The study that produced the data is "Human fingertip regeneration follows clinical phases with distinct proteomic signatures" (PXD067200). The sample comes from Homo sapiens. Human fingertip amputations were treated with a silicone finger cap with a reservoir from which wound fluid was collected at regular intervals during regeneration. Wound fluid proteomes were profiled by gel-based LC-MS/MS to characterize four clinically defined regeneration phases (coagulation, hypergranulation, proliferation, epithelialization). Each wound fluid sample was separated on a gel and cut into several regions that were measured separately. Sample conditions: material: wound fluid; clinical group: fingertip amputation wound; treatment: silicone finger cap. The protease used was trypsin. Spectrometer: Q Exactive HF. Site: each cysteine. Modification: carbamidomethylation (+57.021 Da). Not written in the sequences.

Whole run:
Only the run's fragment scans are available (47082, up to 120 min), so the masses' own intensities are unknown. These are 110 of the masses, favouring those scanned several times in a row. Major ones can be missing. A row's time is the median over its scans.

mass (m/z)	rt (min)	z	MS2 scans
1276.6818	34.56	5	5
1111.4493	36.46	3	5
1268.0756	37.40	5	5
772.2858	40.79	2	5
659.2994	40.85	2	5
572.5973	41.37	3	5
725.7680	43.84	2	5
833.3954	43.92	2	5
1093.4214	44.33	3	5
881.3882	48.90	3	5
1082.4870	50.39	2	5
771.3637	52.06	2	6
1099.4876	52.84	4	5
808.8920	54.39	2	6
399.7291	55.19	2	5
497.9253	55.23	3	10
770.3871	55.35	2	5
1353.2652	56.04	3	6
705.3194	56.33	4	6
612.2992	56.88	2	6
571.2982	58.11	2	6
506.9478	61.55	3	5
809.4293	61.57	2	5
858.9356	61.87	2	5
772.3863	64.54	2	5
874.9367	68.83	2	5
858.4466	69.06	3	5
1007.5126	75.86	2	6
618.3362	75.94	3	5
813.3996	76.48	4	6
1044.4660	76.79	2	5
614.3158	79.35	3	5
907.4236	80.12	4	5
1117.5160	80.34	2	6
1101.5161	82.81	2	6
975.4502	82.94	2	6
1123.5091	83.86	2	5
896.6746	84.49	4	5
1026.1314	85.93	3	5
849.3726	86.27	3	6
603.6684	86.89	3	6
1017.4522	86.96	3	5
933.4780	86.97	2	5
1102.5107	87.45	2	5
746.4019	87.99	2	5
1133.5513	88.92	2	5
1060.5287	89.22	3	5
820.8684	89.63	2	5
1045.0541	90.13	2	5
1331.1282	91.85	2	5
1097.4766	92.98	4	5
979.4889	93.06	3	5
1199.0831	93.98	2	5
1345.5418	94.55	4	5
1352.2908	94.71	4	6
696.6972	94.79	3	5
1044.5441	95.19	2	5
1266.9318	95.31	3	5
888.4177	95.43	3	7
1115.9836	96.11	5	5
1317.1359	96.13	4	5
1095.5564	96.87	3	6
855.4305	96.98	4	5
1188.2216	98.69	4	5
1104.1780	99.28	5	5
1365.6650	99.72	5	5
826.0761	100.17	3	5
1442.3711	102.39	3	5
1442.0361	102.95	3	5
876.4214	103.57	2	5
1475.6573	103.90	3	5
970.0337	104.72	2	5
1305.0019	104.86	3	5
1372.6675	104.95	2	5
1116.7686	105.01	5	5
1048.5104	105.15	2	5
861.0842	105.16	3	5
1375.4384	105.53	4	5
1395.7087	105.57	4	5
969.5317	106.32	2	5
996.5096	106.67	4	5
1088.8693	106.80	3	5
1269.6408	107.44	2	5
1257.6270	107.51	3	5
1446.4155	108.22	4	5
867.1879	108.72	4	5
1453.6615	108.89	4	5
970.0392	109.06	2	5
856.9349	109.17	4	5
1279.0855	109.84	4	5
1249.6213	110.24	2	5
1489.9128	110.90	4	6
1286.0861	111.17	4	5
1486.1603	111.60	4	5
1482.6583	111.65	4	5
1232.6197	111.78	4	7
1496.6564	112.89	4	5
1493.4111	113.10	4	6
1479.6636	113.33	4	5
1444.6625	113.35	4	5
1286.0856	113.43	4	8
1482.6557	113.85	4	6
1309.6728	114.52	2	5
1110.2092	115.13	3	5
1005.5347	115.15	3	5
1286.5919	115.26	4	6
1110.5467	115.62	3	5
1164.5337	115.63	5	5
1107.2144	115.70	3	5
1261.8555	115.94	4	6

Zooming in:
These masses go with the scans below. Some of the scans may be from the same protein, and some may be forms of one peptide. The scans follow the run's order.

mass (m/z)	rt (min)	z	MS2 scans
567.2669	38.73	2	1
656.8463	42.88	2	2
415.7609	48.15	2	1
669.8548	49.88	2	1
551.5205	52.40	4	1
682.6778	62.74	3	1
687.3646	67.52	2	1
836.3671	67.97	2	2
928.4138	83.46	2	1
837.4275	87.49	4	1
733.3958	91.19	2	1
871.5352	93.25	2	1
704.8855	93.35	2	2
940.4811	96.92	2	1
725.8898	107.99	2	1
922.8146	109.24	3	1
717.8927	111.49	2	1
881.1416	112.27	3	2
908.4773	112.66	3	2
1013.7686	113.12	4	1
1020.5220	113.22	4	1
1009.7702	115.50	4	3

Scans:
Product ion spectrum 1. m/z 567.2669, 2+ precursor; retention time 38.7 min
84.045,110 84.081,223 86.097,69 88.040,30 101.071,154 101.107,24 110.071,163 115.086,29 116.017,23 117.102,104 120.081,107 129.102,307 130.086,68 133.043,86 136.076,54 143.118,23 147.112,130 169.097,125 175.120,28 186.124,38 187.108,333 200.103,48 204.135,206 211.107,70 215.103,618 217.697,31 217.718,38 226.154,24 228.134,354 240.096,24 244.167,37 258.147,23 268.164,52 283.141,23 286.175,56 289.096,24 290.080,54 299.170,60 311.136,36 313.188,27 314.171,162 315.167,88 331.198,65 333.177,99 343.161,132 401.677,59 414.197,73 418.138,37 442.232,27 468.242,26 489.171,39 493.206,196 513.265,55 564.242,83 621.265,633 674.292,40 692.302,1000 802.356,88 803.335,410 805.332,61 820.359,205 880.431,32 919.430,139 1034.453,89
Ranked matches:
#1 VDVQAGACEGK 99%
Marked peaks: imm. E-H2O at 84.045, imm. K-NH3 at 84.081, imm. D at 88.040, imm. Q at 101.071, imm. K at 101.107, y1-H2O at 129.102, y1-NH3 at 130.086, imm. C(cam) at 133.043, y1 at 147.112, y2-H2O at 186.124, a2 at 187.108, QA internal at 200.103, y2 at 204.135, b2 at 215.103, VQ internal at 228.134, a3 at 286.175, GAC internal at 289.096, CE internal at 290.080, VQA internal at 299.170, y6^2 at 311.136, b3 at 314.171, y3-H2O at 315.167, y3 at 333.177, DVQ internal at 343.161, y8-H2O^2 at 401.677, DVQA internal at 414.197, GACE internal at 418.138, b4 at 442.232, y4 at 493.206, b5 at 513.265, y5 at 564.242, y6 at 621.265, y7-H2O at 674.292, y7 at 692.302, y8-H2O at 802.356, y8-NH3 at 803.335, y8 at 820.359, y9 at 919.430, y10 at 1034.453

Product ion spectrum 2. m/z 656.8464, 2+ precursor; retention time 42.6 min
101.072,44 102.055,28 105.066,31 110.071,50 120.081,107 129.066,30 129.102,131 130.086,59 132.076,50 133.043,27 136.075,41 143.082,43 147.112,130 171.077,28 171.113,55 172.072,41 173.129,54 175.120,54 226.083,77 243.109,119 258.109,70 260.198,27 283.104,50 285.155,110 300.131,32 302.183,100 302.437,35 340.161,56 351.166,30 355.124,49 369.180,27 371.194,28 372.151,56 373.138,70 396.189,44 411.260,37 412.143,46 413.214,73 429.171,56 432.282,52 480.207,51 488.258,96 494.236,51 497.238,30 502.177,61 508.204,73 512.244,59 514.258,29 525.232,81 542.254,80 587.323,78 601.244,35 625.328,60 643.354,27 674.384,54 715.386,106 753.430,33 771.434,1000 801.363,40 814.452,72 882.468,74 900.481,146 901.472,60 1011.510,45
Ranked matches:
#1 LGNQEPGGQTALK 99%
Marked peaks: imm. Q at 101.072, imm. E at 102.055, y1-H2O at 129.102, y1-NH3 at 130.086, y1 at 147.112, b2 at 171.113, GN internal at 172.072, NQ internal at 243.109, QE internal at 258.109, y2 at 260.198, b3 at 285.155, GNQ internal at 300.131, PGGQ internal at 340.161, NQE internal at 372.151, b4-NH3 at 396.189, b4 at 413.214, GNQE internal at 429.171, y4 at 432.282, PGGQTA internal at 512.244, a5 at 514.258, b5-NH3 at 525.232, b5 at 542.254, y7 at 674.384, y8-H2O at 753.430, y8 at 771.434, y9-H2O at 882.468, y9 at 900.481, y10-NH3 at 1011.510

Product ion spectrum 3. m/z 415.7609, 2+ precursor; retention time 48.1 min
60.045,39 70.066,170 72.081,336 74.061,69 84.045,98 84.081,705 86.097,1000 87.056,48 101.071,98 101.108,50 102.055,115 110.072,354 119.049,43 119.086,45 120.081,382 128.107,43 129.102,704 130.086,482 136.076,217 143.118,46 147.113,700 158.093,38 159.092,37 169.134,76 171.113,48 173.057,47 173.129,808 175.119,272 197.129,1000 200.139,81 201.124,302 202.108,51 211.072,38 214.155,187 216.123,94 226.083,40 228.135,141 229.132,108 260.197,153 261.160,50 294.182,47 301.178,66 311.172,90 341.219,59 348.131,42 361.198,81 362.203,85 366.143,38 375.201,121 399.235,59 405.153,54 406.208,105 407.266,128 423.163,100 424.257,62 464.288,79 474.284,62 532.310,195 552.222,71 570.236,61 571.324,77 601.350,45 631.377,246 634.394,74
Ranked matches:
#1 (+26)-VAVKM(ox)LK 70%
#2 PVVM(ox)KIK 5%
#3 PVM(ox)VKLK 5%
#4 anything else 20%
Marked peaks under the best match: imm. V at 72.081, imm. K-NH3 at 84.081, imm. L/I at 86.097, imm. K at 101.108, y1-H2O at 129.102, y1-NH3 at 130.086, y1 at 147.113, a2 at 169.134, b2 at 197.129, y2 at 260.197, b4-NH3 at 407.266, b5 at 571.324, y5 at 634.394

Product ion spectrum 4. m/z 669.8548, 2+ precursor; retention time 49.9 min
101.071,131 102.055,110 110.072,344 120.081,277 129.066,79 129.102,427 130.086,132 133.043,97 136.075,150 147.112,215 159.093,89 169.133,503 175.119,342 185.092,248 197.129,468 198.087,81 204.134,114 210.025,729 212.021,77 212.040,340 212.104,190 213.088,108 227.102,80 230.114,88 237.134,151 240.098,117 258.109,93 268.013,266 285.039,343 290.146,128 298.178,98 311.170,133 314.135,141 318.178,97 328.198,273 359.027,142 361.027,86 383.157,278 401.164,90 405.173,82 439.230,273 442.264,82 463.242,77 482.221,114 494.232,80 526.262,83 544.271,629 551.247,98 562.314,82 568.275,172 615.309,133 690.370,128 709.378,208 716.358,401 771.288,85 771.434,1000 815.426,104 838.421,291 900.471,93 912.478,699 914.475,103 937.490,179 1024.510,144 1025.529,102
Ranked matches:
#1 (+26)-LGNQEPGGQTALK 35%
#2 anything else 65%
Marked peaks: imm. Q at 101.071, imm. E at 102.055, y1-H2O at 129.102, y1-NH3 at 130.086, y1 at 147.112, a2 at 169.133, b2 at 197.129, PGG internal at 212.104, b3 at 311.170, b4 at 439.230, b5-NH3 at 551.247, b5 at 568.275, y8 at 771.434, y9 at 900.471

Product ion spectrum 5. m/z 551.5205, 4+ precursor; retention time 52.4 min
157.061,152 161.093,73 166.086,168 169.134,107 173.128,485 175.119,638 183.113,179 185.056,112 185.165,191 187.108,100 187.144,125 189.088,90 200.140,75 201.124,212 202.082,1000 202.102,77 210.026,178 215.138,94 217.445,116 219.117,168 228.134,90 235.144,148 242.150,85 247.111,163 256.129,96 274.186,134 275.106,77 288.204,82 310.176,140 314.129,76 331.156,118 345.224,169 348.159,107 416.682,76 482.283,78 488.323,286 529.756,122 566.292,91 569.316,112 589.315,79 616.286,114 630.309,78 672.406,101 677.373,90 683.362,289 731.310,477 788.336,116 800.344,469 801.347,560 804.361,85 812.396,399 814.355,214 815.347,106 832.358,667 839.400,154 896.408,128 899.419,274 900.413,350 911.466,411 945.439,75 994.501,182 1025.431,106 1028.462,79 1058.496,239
Ranked matches:
#1 (carb)-MRPSTDTITVM(ox)VENSHGLR 90%
Marked peaks: y1 at 175.119, y2 at 288.204, b2-NH3 at 314.129, b2 at 331.156, y3 at 345.224, TVM(ox) internal at 348.159, b7^2 at 416.682, y4 at 482.283, y9^2 at 529.756, y5 at 569.316, b5 at 616.286, y6 at 683.362, b6 at 731.310, a7 at 804.361, y7 at 812.396, b7-H2O at 814.355, b7-NH3 at 815.347, b7 at 832.358, y8 at 911.466, b8 at 945.439, y9-CH4SO at 994.501, y9 at 1058.496

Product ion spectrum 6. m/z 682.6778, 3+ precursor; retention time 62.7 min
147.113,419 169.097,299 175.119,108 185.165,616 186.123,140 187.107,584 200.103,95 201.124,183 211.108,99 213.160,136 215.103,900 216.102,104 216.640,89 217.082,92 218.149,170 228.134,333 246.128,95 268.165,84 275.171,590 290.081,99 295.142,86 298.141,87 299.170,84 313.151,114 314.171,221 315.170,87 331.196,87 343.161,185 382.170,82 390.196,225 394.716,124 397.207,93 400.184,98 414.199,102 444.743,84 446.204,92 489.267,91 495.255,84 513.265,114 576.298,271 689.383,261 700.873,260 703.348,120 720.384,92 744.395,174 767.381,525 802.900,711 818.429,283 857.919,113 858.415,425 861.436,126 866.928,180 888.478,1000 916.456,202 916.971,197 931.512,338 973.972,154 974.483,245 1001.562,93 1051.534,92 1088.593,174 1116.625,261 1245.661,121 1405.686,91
Against scan 1, this peptide measures about 912.49 Da heavier. Recurring here: scan 1's b2, b3, b5 and y1. Moved by the same mass, divided by the ion's charge: scan 1's y2 to 1116.625 (y11 here), y3 to 1245.661 (y12 here), y4 to 1405.686 (y13 here), y6^2 to 767.381 (y15^2 here).
Ranked matches:
#1 VDVQAGACEGKLELSVDGAK 99%
Marked peaks: y1 at 147.113, GK internal at 186.123, a2 at 187.107, QA internal at 200.103, y2-NH3 at 201.124, b2 at 215.103, y2 at 218.149, VQ internal at 228.134, y3 at 275.171, CE internal at 290.081, VQA internal at 299.170, b3 at 314.171, DVQ internal at 343.161, y4 at 390.196, DVQA internal at 414.199, y5 at 489.267, b5-H2O at 495.255, b5 at 513.265, y6 at 576.298, y7 at 689.383, y13^2 at 703.348, y15^2 at 767.381, y16^2 at 802.900, y8 at 818.429, y17-H2O^2 at 857.919, y17-NH3^2 at 858.415, y17^2 at 866.928, y18^2 at 916.456, y9 at 931.512, y19^2 at 973.972, y19^2 isotope at 974.483, y11 at 1116.625, y12 at 1245.661, y13 at 1405.686

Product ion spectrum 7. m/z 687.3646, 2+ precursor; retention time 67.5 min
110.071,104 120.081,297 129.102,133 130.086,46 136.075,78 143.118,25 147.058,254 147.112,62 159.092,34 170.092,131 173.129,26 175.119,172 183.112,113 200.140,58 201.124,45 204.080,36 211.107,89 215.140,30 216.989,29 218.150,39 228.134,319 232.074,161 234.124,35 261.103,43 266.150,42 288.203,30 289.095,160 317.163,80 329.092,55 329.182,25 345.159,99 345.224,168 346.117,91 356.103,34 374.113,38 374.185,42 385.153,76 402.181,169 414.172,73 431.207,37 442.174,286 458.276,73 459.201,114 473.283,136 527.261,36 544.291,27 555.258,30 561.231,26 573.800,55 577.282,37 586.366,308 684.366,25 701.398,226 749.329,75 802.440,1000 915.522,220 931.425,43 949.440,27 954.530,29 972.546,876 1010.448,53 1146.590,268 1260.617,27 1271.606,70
Ranked matches: no reliable match

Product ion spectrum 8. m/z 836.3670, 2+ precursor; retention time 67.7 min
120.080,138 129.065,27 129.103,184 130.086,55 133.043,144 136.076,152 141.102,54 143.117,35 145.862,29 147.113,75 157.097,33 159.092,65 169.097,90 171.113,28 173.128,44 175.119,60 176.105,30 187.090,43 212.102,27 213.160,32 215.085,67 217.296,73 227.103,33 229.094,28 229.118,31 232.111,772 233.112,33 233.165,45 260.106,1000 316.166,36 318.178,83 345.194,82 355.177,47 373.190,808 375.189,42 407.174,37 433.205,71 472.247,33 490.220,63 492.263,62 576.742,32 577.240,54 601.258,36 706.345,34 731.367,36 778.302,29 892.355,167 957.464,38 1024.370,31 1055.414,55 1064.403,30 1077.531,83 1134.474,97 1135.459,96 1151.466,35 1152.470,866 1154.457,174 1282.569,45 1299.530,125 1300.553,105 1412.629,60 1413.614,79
Ranked matches:
#1 CVLFPYGGCQGN(deam)GNK 98%
Marked peaks: imm. F at 120.080, y1-H2O at 129.103, y1-NH3 at 130.086, a1 at 133.043, imm. Y at 136.076, y1 at 147.113, VL internal at 213.160, a2 at 232.111, b2 at 260.106, y3 at 318.178, a3 at 345.194, b3-H2O at 355.177, b3 at 373.190, y4 at 433.205, y5 at 490.220, y11^2 at 576.742, y6-NH3 at 601.258, y7 at 778.302, y9 at 892.355, y10 at 1055.414, y11-NH3 at 1135.459, y11 at 1152.470, y12 at 1299.530, y13 at 1412.629

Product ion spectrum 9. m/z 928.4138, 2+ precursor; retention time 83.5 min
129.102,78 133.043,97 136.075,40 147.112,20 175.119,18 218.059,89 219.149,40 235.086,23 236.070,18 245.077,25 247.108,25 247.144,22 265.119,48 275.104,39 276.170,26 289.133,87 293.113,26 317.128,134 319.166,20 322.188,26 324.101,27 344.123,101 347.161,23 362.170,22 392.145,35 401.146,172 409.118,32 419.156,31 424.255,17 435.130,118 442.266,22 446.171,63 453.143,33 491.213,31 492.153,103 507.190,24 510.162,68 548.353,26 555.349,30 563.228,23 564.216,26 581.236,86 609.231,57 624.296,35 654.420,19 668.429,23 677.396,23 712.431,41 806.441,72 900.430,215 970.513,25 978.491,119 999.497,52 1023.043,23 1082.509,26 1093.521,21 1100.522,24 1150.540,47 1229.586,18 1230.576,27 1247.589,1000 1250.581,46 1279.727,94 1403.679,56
Ranked matches:
#1 EYCGVPGDGDEELLRF 99%
Marked peaks: imm. C(cam) at 133.043, imm. Y at 136.075, CG internal at 218.059, DE internal at 245.077, a2 at 265.119, b2-H2O at 275.104, b2 at 293.113, CGV internal at 317.128, y2 at 322.188, YC internal at 324.101, b3-H2O at 435.130, b3 at 453.143, b4-H2O at 492.153, b4 at 510.162, y4 at 548.353, a5 at 581.236, b5 at 609.231, y11^2 at 624.296, y5 at 677.396, y6 at 806.441, y8 at 978.491, y9 at 1093.521, y10 at 1150.540, y11-H2O at 1229.586, y11-NH3 at 1230.576, y11 at 1247.589, y13 at 1403.679

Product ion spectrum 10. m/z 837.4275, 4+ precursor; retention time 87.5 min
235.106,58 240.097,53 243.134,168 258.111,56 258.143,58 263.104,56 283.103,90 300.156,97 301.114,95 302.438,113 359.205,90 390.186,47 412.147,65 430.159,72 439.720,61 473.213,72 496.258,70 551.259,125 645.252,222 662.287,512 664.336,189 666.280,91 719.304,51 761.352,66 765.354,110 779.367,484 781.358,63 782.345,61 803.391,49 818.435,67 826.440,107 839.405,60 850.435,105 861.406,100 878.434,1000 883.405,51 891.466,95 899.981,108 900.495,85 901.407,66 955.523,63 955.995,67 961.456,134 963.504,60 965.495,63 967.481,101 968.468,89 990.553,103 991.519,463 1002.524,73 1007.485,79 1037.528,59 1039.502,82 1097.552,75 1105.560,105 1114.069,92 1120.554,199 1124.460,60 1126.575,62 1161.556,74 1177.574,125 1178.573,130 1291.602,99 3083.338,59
Ranked matches: no peptide assigned

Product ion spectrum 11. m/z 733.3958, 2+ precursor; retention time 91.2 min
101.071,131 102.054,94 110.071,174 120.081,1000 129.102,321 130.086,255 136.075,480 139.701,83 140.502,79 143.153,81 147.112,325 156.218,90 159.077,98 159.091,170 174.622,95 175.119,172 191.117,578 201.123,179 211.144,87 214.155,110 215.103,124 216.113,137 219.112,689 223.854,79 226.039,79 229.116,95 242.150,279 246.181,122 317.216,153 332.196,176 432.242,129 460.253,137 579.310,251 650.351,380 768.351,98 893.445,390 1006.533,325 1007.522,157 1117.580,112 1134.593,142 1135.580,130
Ranked matches: unassigned

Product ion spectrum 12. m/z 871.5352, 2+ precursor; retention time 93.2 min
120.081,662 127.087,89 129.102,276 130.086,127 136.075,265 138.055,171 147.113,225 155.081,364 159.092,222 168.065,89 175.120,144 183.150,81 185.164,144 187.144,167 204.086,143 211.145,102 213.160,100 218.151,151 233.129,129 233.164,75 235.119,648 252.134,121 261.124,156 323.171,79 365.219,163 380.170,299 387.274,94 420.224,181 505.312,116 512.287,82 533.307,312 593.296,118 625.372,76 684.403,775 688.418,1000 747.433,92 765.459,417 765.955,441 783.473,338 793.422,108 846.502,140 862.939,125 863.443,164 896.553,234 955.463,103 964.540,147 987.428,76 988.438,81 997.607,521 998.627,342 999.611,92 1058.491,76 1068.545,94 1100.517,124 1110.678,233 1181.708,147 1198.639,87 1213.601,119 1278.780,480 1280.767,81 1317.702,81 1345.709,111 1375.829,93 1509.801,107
Ranked matches:
#1 VIPGPPALTLVPAELVR 99%
Marked peaks: y1 at 175.120, a2 at 185.164, b2 at 213.160, PGP internal at 252.134, GPPA internal at 323.171, IPGP internal at 365.219, y3 at 387.274, PGPPA internal at 420.224, PGPPAL internal at 533.307, y6 at 684.403, y13^2 at 688.418, y15^2 at 765.459, y15^2 isotope at 765.955, y7 at 783.473, b9 at 846.502, y8 at 896.553, y9 at 997.607, y10 at 1110.678, y11 at 1181.708, y12 at 1278.780, y13 at 1375.829

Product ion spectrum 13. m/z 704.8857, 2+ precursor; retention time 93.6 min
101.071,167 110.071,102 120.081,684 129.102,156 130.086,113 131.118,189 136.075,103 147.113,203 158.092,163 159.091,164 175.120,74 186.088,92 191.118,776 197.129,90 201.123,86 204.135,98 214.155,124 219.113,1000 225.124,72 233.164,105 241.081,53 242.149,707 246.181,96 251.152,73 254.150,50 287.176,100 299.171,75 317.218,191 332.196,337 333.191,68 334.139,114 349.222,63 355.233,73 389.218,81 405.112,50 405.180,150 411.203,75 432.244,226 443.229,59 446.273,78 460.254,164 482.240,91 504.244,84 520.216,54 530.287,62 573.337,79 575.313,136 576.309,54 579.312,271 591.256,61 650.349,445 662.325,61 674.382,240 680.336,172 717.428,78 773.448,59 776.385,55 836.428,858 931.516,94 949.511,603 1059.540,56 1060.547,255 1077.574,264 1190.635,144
Ranked matches:
#1 AFIQLWAFDAVK 99%
Marked peaks: imm. Q at 101.071, imm. F at 120.081, y1-H2O at 129.102, y1-NH3 at 130.086, y1 at 147.113, imm. W at 159.091, a2 at 191.118, IQ-CO internal at 214.155, b2 at 219.113, IQ internal at 242.149, y2 at 246.181, y3 at 317.218, b3 at 332.196, AFD internal at 334.139, IQL internal at 355.233, FIQ internal at 389.218, y4 at 432.244, b4-NH3 at 443.229, b4 at 460.254, WAFD internal at 520.216, y9-H2O^2 at 530.287, b5 at 573.337, y5 at 579.312, y6 at 650.349, y7 at 836.428, y8 at 949.511, y9-NH3 at 1060.547, y9 at 1077.574

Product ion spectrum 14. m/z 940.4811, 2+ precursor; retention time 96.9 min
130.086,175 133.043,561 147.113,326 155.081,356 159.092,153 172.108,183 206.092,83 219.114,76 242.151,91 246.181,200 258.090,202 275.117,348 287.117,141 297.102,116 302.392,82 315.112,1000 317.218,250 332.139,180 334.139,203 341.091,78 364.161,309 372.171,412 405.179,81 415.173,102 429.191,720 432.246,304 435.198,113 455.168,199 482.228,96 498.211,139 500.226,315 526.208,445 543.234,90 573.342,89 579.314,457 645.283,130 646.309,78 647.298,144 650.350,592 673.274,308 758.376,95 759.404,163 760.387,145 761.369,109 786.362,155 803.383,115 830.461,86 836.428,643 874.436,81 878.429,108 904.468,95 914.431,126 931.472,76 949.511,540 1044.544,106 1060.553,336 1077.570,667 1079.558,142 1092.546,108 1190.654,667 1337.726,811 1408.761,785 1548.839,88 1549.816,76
Relative to scan 13, the neutral mass is about 471.19 Da heavier. The peaks in common include that scan's y2, y3, y4, y5, y6, y7, y8 and y9. Moved by the same mass: scan 13's b3 to 803.383 (b7 here).
Ranked matches:
#1 GPCR(cit)AFIQLWAFDAVK 90%
Marked peaks: y1-NH3 at 130.086, imm. C(cam) at 133.043, y1 at 147.113, b2 at 155.081, imm. W at 159.092, AF internal at 219.114, IQ internal at 242.151, y2 at 246.181, PC internal at 258.090, a3 at 287.117, b3-H2O at 297.102, b3 at 315.112, y3 at 317.218, AFD internal at 334.139, AFDA internal at 405.179, PCR(cit) internal at 415.173, y4 at 432.246, b4-NH3 at 455.168, b5-NH3 at 526.208, b5 at 543.234, y5 at 579.314, y6 at 650.350, b6-NH3 at 673.274, b7-NH3 at 786.362, b7 at 803.383, y7 at 836.428, precursor-H2O^2 at 931.472, y8 at 949.511, y9-NH3 at 1060.553, y9 at 1077.570, y10 at 1190.654, y11 at 1337.726, y12 at 1408.761

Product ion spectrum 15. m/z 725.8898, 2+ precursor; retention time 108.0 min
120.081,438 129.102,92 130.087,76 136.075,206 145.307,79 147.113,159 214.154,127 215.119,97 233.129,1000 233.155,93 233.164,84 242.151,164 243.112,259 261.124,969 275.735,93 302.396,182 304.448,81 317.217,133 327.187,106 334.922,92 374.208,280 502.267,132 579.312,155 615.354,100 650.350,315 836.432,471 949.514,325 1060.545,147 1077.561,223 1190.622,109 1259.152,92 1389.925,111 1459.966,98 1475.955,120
Against scan 13, the neutral mass is about 42.01 Da heavier. The peaks in common include scan 13's y1, y3, y5, y6, y7 and y8. Moved by the same mass: that scan's b2 to 261.124, b3 to 374.208, b4 to 502.267, b5 to 615.354.
Ranked matches:
#1 (ac)-AFIQLWAFDAVK 85%
#2 anything else 15%
Marked peaks: imm. F at 120.081, y1-H2O at 129.102, y1-NH3 at 130.087, y1 at 147.113, IQ-CO internal at 214.154, a2 at 233.129, IQ internal at 242.151, b2-H2O at 243.112, b2 at 261.124, y3 at 317.217, b3 at 374.208, b4 at 502.267, y5 at 579.312, b5 at 615.354, y6 at 650.350, y7 at 836.432, y8 at 949.514, y9-NH3 at 1060.545

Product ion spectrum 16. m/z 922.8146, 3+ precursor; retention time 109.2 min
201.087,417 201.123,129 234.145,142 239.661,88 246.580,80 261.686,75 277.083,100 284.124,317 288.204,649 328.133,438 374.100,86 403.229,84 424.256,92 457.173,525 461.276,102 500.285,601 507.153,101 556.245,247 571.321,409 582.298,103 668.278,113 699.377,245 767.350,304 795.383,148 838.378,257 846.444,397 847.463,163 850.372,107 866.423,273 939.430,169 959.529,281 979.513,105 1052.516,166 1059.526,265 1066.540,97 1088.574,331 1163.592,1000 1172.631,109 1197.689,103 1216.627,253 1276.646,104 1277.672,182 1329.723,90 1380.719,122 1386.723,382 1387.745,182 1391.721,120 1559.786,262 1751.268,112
Ranked matches:
#1 (carb)-HQMDLVATLSQLGLQELFQAPDLR 70%
#2 anything else 30%
Marked peaks: LS internal at 201.123, APD internal at 284.124, y2 at 288.204, y3 at 403.229, y4 at 500.285, y5 at 571.321, b5 at 668.278, y6 at 699.377, b6 at 767.350, b7 at 838.378, y7 at 846.444, b8 at 939.430, y8 at 959.529, b9 at 1052.516, y9 at 1088.574, y10 at 1216.627, y11 at 1329.723, b12 at 1380.719, y12 at 1386.723

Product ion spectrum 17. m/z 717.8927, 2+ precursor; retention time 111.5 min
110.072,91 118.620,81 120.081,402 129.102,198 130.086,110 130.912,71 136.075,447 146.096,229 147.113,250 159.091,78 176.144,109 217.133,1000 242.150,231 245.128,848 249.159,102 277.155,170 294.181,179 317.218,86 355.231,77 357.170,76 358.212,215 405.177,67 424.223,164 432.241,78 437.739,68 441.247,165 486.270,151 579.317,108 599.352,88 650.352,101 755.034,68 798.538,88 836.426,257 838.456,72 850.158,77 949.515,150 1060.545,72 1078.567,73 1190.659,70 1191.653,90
Relative to scan 13, this peptide measures about 26.01 Da heavier. Shared peaks include scan 13's y1, y3, y4, y5, y6, y7 and y8. Shifted by that mass: scan 13's b2 to 245.128, b3 to 358.212, b4 to 486.270, b5 to 599.352.
Ranked matches:
#1 (+26)-AFIQLWAFDAVK 85%
#2 anything else 15%
Marked peaks: imm. F at 120.081, y1-H2O at 129.102, y1-NH3 at 130.086, y1 at 147.113, imm. W at 159.091, a2 at 217.133, IQ internal at 242.150, b2 at 245.128, y3 at 317.218, IQL internal at 355.231, b3 at 358.212, AFDA internal at 405.177, y4 at 432.241, b4 at 486.270, y5 at 579.317, b5 at 599.352, y6 at 650.352, y7 at 836.426, b7-H2O at 838.456, y8 at 949.515, y9-NH3 at 1060.545, y10 at 1190.659, y10 isotope at 1191.653

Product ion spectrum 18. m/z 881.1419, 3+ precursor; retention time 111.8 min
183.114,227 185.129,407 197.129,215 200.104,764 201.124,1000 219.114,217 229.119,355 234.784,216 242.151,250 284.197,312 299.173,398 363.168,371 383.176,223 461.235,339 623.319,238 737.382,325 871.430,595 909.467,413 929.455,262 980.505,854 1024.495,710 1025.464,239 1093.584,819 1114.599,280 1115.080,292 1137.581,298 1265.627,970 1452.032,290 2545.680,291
Ranked matches:
#1 LHLETDSLALVALGALDTALYAAGS(fo)K 35%
#2 anything else 65%
Marked peaks: AAG internal at 200.104, ALG internal at 242.151, ALV internal at 284.197, YAAG internal at 363.168, y5 at 461.235, y7 at 737.382, b8 at 909.467, b9 at 980.505, y10 at 1024.495, b10 at 1093.584, y11 at 1137.581, y13 at 1265.627

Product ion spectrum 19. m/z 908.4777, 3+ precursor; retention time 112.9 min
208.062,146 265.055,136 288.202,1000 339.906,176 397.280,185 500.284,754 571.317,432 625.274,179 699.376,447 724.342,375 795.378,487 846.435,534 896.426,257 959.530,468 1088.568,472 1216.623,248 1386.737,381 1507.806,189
Ranked matches:
#1 HQMDLVATLSQLGLQELFQAPDLR 99%
Marked peaks: y2 at 288.202, y4 at 500.284, y5 at 571.317, b5 at 625.274, y6 at 699.376, b6 at 724.342, b7 at 795.378, b8 at 896.426, y8 at 959.530, y9 at 1088.568, y10 at 1216.623, y12 at 1386.737

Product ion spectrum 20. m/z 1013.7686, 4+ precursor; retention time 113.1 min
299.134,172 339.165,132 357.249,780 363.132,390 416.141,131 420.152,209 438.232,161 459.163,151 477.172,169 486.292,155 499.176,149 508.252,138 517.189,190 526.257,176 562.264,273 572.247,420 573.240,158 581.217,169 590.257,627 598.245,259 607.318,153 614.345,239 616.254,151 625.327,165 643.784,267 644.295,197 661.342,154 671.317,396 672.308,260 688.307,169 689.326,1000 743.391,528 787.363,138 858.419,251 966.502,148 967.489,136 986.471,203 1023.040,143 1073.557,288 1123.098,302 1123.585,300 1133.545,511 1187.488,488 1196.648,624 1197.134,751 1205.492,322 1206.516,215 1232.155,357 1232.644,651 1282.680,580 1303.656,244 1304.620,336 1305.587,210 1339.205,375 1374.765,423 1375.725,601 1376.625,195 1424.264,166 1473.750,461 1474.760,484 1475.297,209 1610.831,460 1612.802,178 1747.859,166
Ranked matches:
#1 SM(ox)QGGLVGNDETVALTAFVTIALHHGLAVFQDEGAEPLK 99%
Marked peaks: b3-CH4SO at 299.134, y3 at 357.249, b3 at 363.132, GNDE internal at 416.141, b4 at 420.152, b5-H2O at 459.163, b5 at 477.172, y4 at 486.292, b6-CH4SO at 526.257, a6 at 562.264, b6-H2O at 572.247, b6-NH3 at 573.240, b6 at 590.257, y6 at 614.345, b7-CH4SO at 625.327, b7-H2O at 671.317, b7-NH3 at 672.308, b7 at 689.326, y7 at 743.391, y8 at 858.419, y18^2 at 966.502, y9 at 986.471, y19^2 at 1023.040, y20^2 at 1073.557, y21^2 at 1123.098, y10 at 1133.545, b12-H2O at 1187.488, y22^2 at 1196.648, b12 at 1205.492, y23^2 at 1232.155, y24^2 at 1282.680, y12 at 1303.656, y25^2 at 1339.205, y27^2 at 1424.264, y14 at 1473.750, y14 isotope at 1474.760, y15 at 1610.831, y16 at 1747.859

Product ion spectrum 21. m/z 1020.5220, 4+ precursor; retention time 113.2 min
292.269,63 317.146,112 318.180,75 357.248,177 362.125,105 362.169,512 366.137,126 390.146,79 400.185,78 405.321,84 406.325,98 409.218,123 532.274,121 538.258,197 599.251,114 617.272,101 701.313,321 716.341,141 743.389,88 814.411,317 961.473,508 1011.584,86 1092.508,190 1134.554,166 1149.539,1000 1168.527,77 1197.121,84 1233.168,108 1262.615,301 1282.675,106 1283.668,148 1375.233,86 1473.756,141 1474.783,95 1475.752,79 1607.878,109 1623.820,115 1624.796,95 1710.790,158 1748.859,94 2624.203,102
Ranked matches:
#1 (carb)-SMQGGLVGNDETVALTAFVTIALHHGLAVFQDEGAEPLK 35%
#2 anything else 65%
Marked peaks: y3 at 357.248, b3 at 390.146, b6-H2O at 599.251, b6 at 617.272, b7 at 716.341, y7 at 743.389, y24^2 at 1282.675, y14 at 1473.756, y28^2 at 1474.783

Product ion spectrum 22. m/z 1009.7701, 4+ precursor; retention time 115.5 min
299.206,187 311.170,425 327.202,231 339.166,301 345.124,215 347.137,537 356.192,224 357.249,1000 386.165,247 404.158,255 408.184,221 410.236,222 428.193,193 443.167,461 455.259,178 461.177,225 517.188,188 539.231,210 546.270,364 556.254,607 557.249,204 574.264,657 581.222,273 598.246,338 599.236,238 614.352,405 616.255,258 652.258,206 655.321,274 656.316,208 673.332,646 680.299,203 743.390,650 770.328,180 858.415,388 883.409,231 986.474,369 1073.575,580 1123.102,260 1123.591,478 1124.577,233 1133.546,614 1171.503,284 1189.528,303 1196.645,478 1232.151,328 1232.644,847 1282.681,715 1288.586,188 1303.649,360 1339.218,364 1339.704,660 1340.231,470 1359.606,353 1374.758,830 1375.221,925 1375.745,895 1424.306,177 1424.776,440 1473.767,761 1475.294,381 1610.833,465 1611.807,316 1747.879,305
Relative to scan 20, the neutral mass is about 15.99 Da lighter. Recurring here: scan 20's y15, y16, y20^2, y21^2, y22^2, y23^2, y24^2 and y25^2. Moved by the same mass: scan 20's b3 to 347.137, b4 to 404.158, b5 to 461.177, b6 to 574.264, b7 to 673.332.
Ranked matches:
#1 SMQGGLVGNDETVALTAFVTIALHHGLAVFQDEGAEPLK 99%
Marked peaks: GGLV internal at 327.202, b3 at 347.137, QGGL internal at 356.192, y3 at 357.249, VGND internal at 386.165, b4 at 404.158, b5-H2O at 443.167, b5 at 461.177, a6 at 546.270, b6-H2O at 556.254, b6 at 574.264, y6 at 614.352, b7-H2O at 655.321, b7-NH3 at 656.316, b7 at 673.332, y7 at 743.390, y8 at 858.415, y9 at 986.474, y20^2 at 1073.575, y21^2 at 1123.102, y10 at 1133.546, b12-H2O at 1171.503, b12 at 1189.528, y22^2 at 1196.645, y23^2 at 1232.151, y23^2 isotope at 1232.644, y24^2 at 1282.681, b13 at 1288.586, y12 at 1303.649, y25^2 at 1339.218, b14 at 1359.606, y26^2 at 1374.758, y14 at 1473.767, y15 at 1610.833, y16 at 1747.879

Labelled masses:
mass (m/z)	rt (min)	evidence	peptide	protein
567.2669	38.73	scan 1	VDVQAGACEGK	C4B (or a close relative)
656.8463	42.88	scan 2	LGNQEPGGQTALK	SERPINF2
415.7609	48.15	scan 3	(+26)-VAVKM(ox)LK (uncertain)	CSF1R (or a close relative), if the peptide is right
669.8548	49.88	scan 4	(+26)-LGNQEPGGQTALK (only a guess)	SERPINF2, if the peptide is right
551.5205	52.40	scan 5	(carb)-MRPSTDTITVM(ox)VENSHGLR	C4B (or a close relative)
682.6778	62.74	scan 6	VDVQAGACEGKLELSVDGAK	C4B (or a close relative)
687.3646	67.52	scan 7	not assigned	-
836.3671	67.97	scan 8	CVLFPYGGCQGN(deam)GNK	AMBP
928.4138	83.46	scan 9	EYCGVPGDGDEELLRF	AMBP
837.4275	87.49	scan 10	not assigned	-
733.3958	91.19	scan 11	not assigned	-
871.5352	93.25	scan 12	VIPGPPALTLVPAELVR	CSF1R
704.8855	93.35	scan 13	AFIQLWAFDAVK	AMBP
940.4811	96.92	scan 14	GPCR(cit)AFIQLWAFDAVK	AMBP
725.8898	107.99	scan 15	(ac)-AFIQLWAFDAVK	AMBP
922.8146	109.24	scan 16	(carb)-HQMDLVATLSQLGLQELFQAPDLR (uncertain)	SERPINF2, if the peptide is right
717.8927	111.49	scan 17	(+26)-AFIQLWAFDAVK	AMBP
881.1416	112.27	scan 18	LHLETDSLALVALGALDTALYAAGS(fo)K (only a guess)	C4B (or a close relative), if the peptide is right
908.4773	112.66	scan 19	HQMDLVATLSQLGLQELFQAPDLR	SERPINF2
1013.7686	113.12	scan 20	SM(ox)QGGLVGNDETVALTAFVTIALHHGLAVFQDEGAEPLK	C4B (or a close relative)
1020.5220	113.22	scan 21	(carb)-SMQGGLVGNDETVALTAFVTIALHHGLAVFQDEGAEPLK (only a guess)	C4B (or a close relative), if the peptide is right
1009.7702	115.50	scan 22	SMQGGLVGNDETVALTAFVTIALHHGLAVFQDEGAEPLK	C4B (or a close relative)

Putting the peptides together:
- Scans 1, 5, 6, 20 and 22: 4 peptides of Complement C4-B (C4B, P0C0L5). These scans cover residues 167-185, 560-579 and 1127-1165 of its 1744 residues. Each could also come from a close relative. Scans 18 and 21 may belong here too.
- Scans 2 and 19: 2 peptides of Alpha-2-antiplasmin (SERPINF2, P08697). These scans cover residues 52-64 and 343-366 of its 491 residues. Scans 4 and 16 may belong here too.
- Scans 8, 9, 13, 14, 15 and 17: 4 peptides of Protein AMBP (AMBP, P02760). These scans cover residues 294-309, 312-326 and 335-350 of its 352 residues.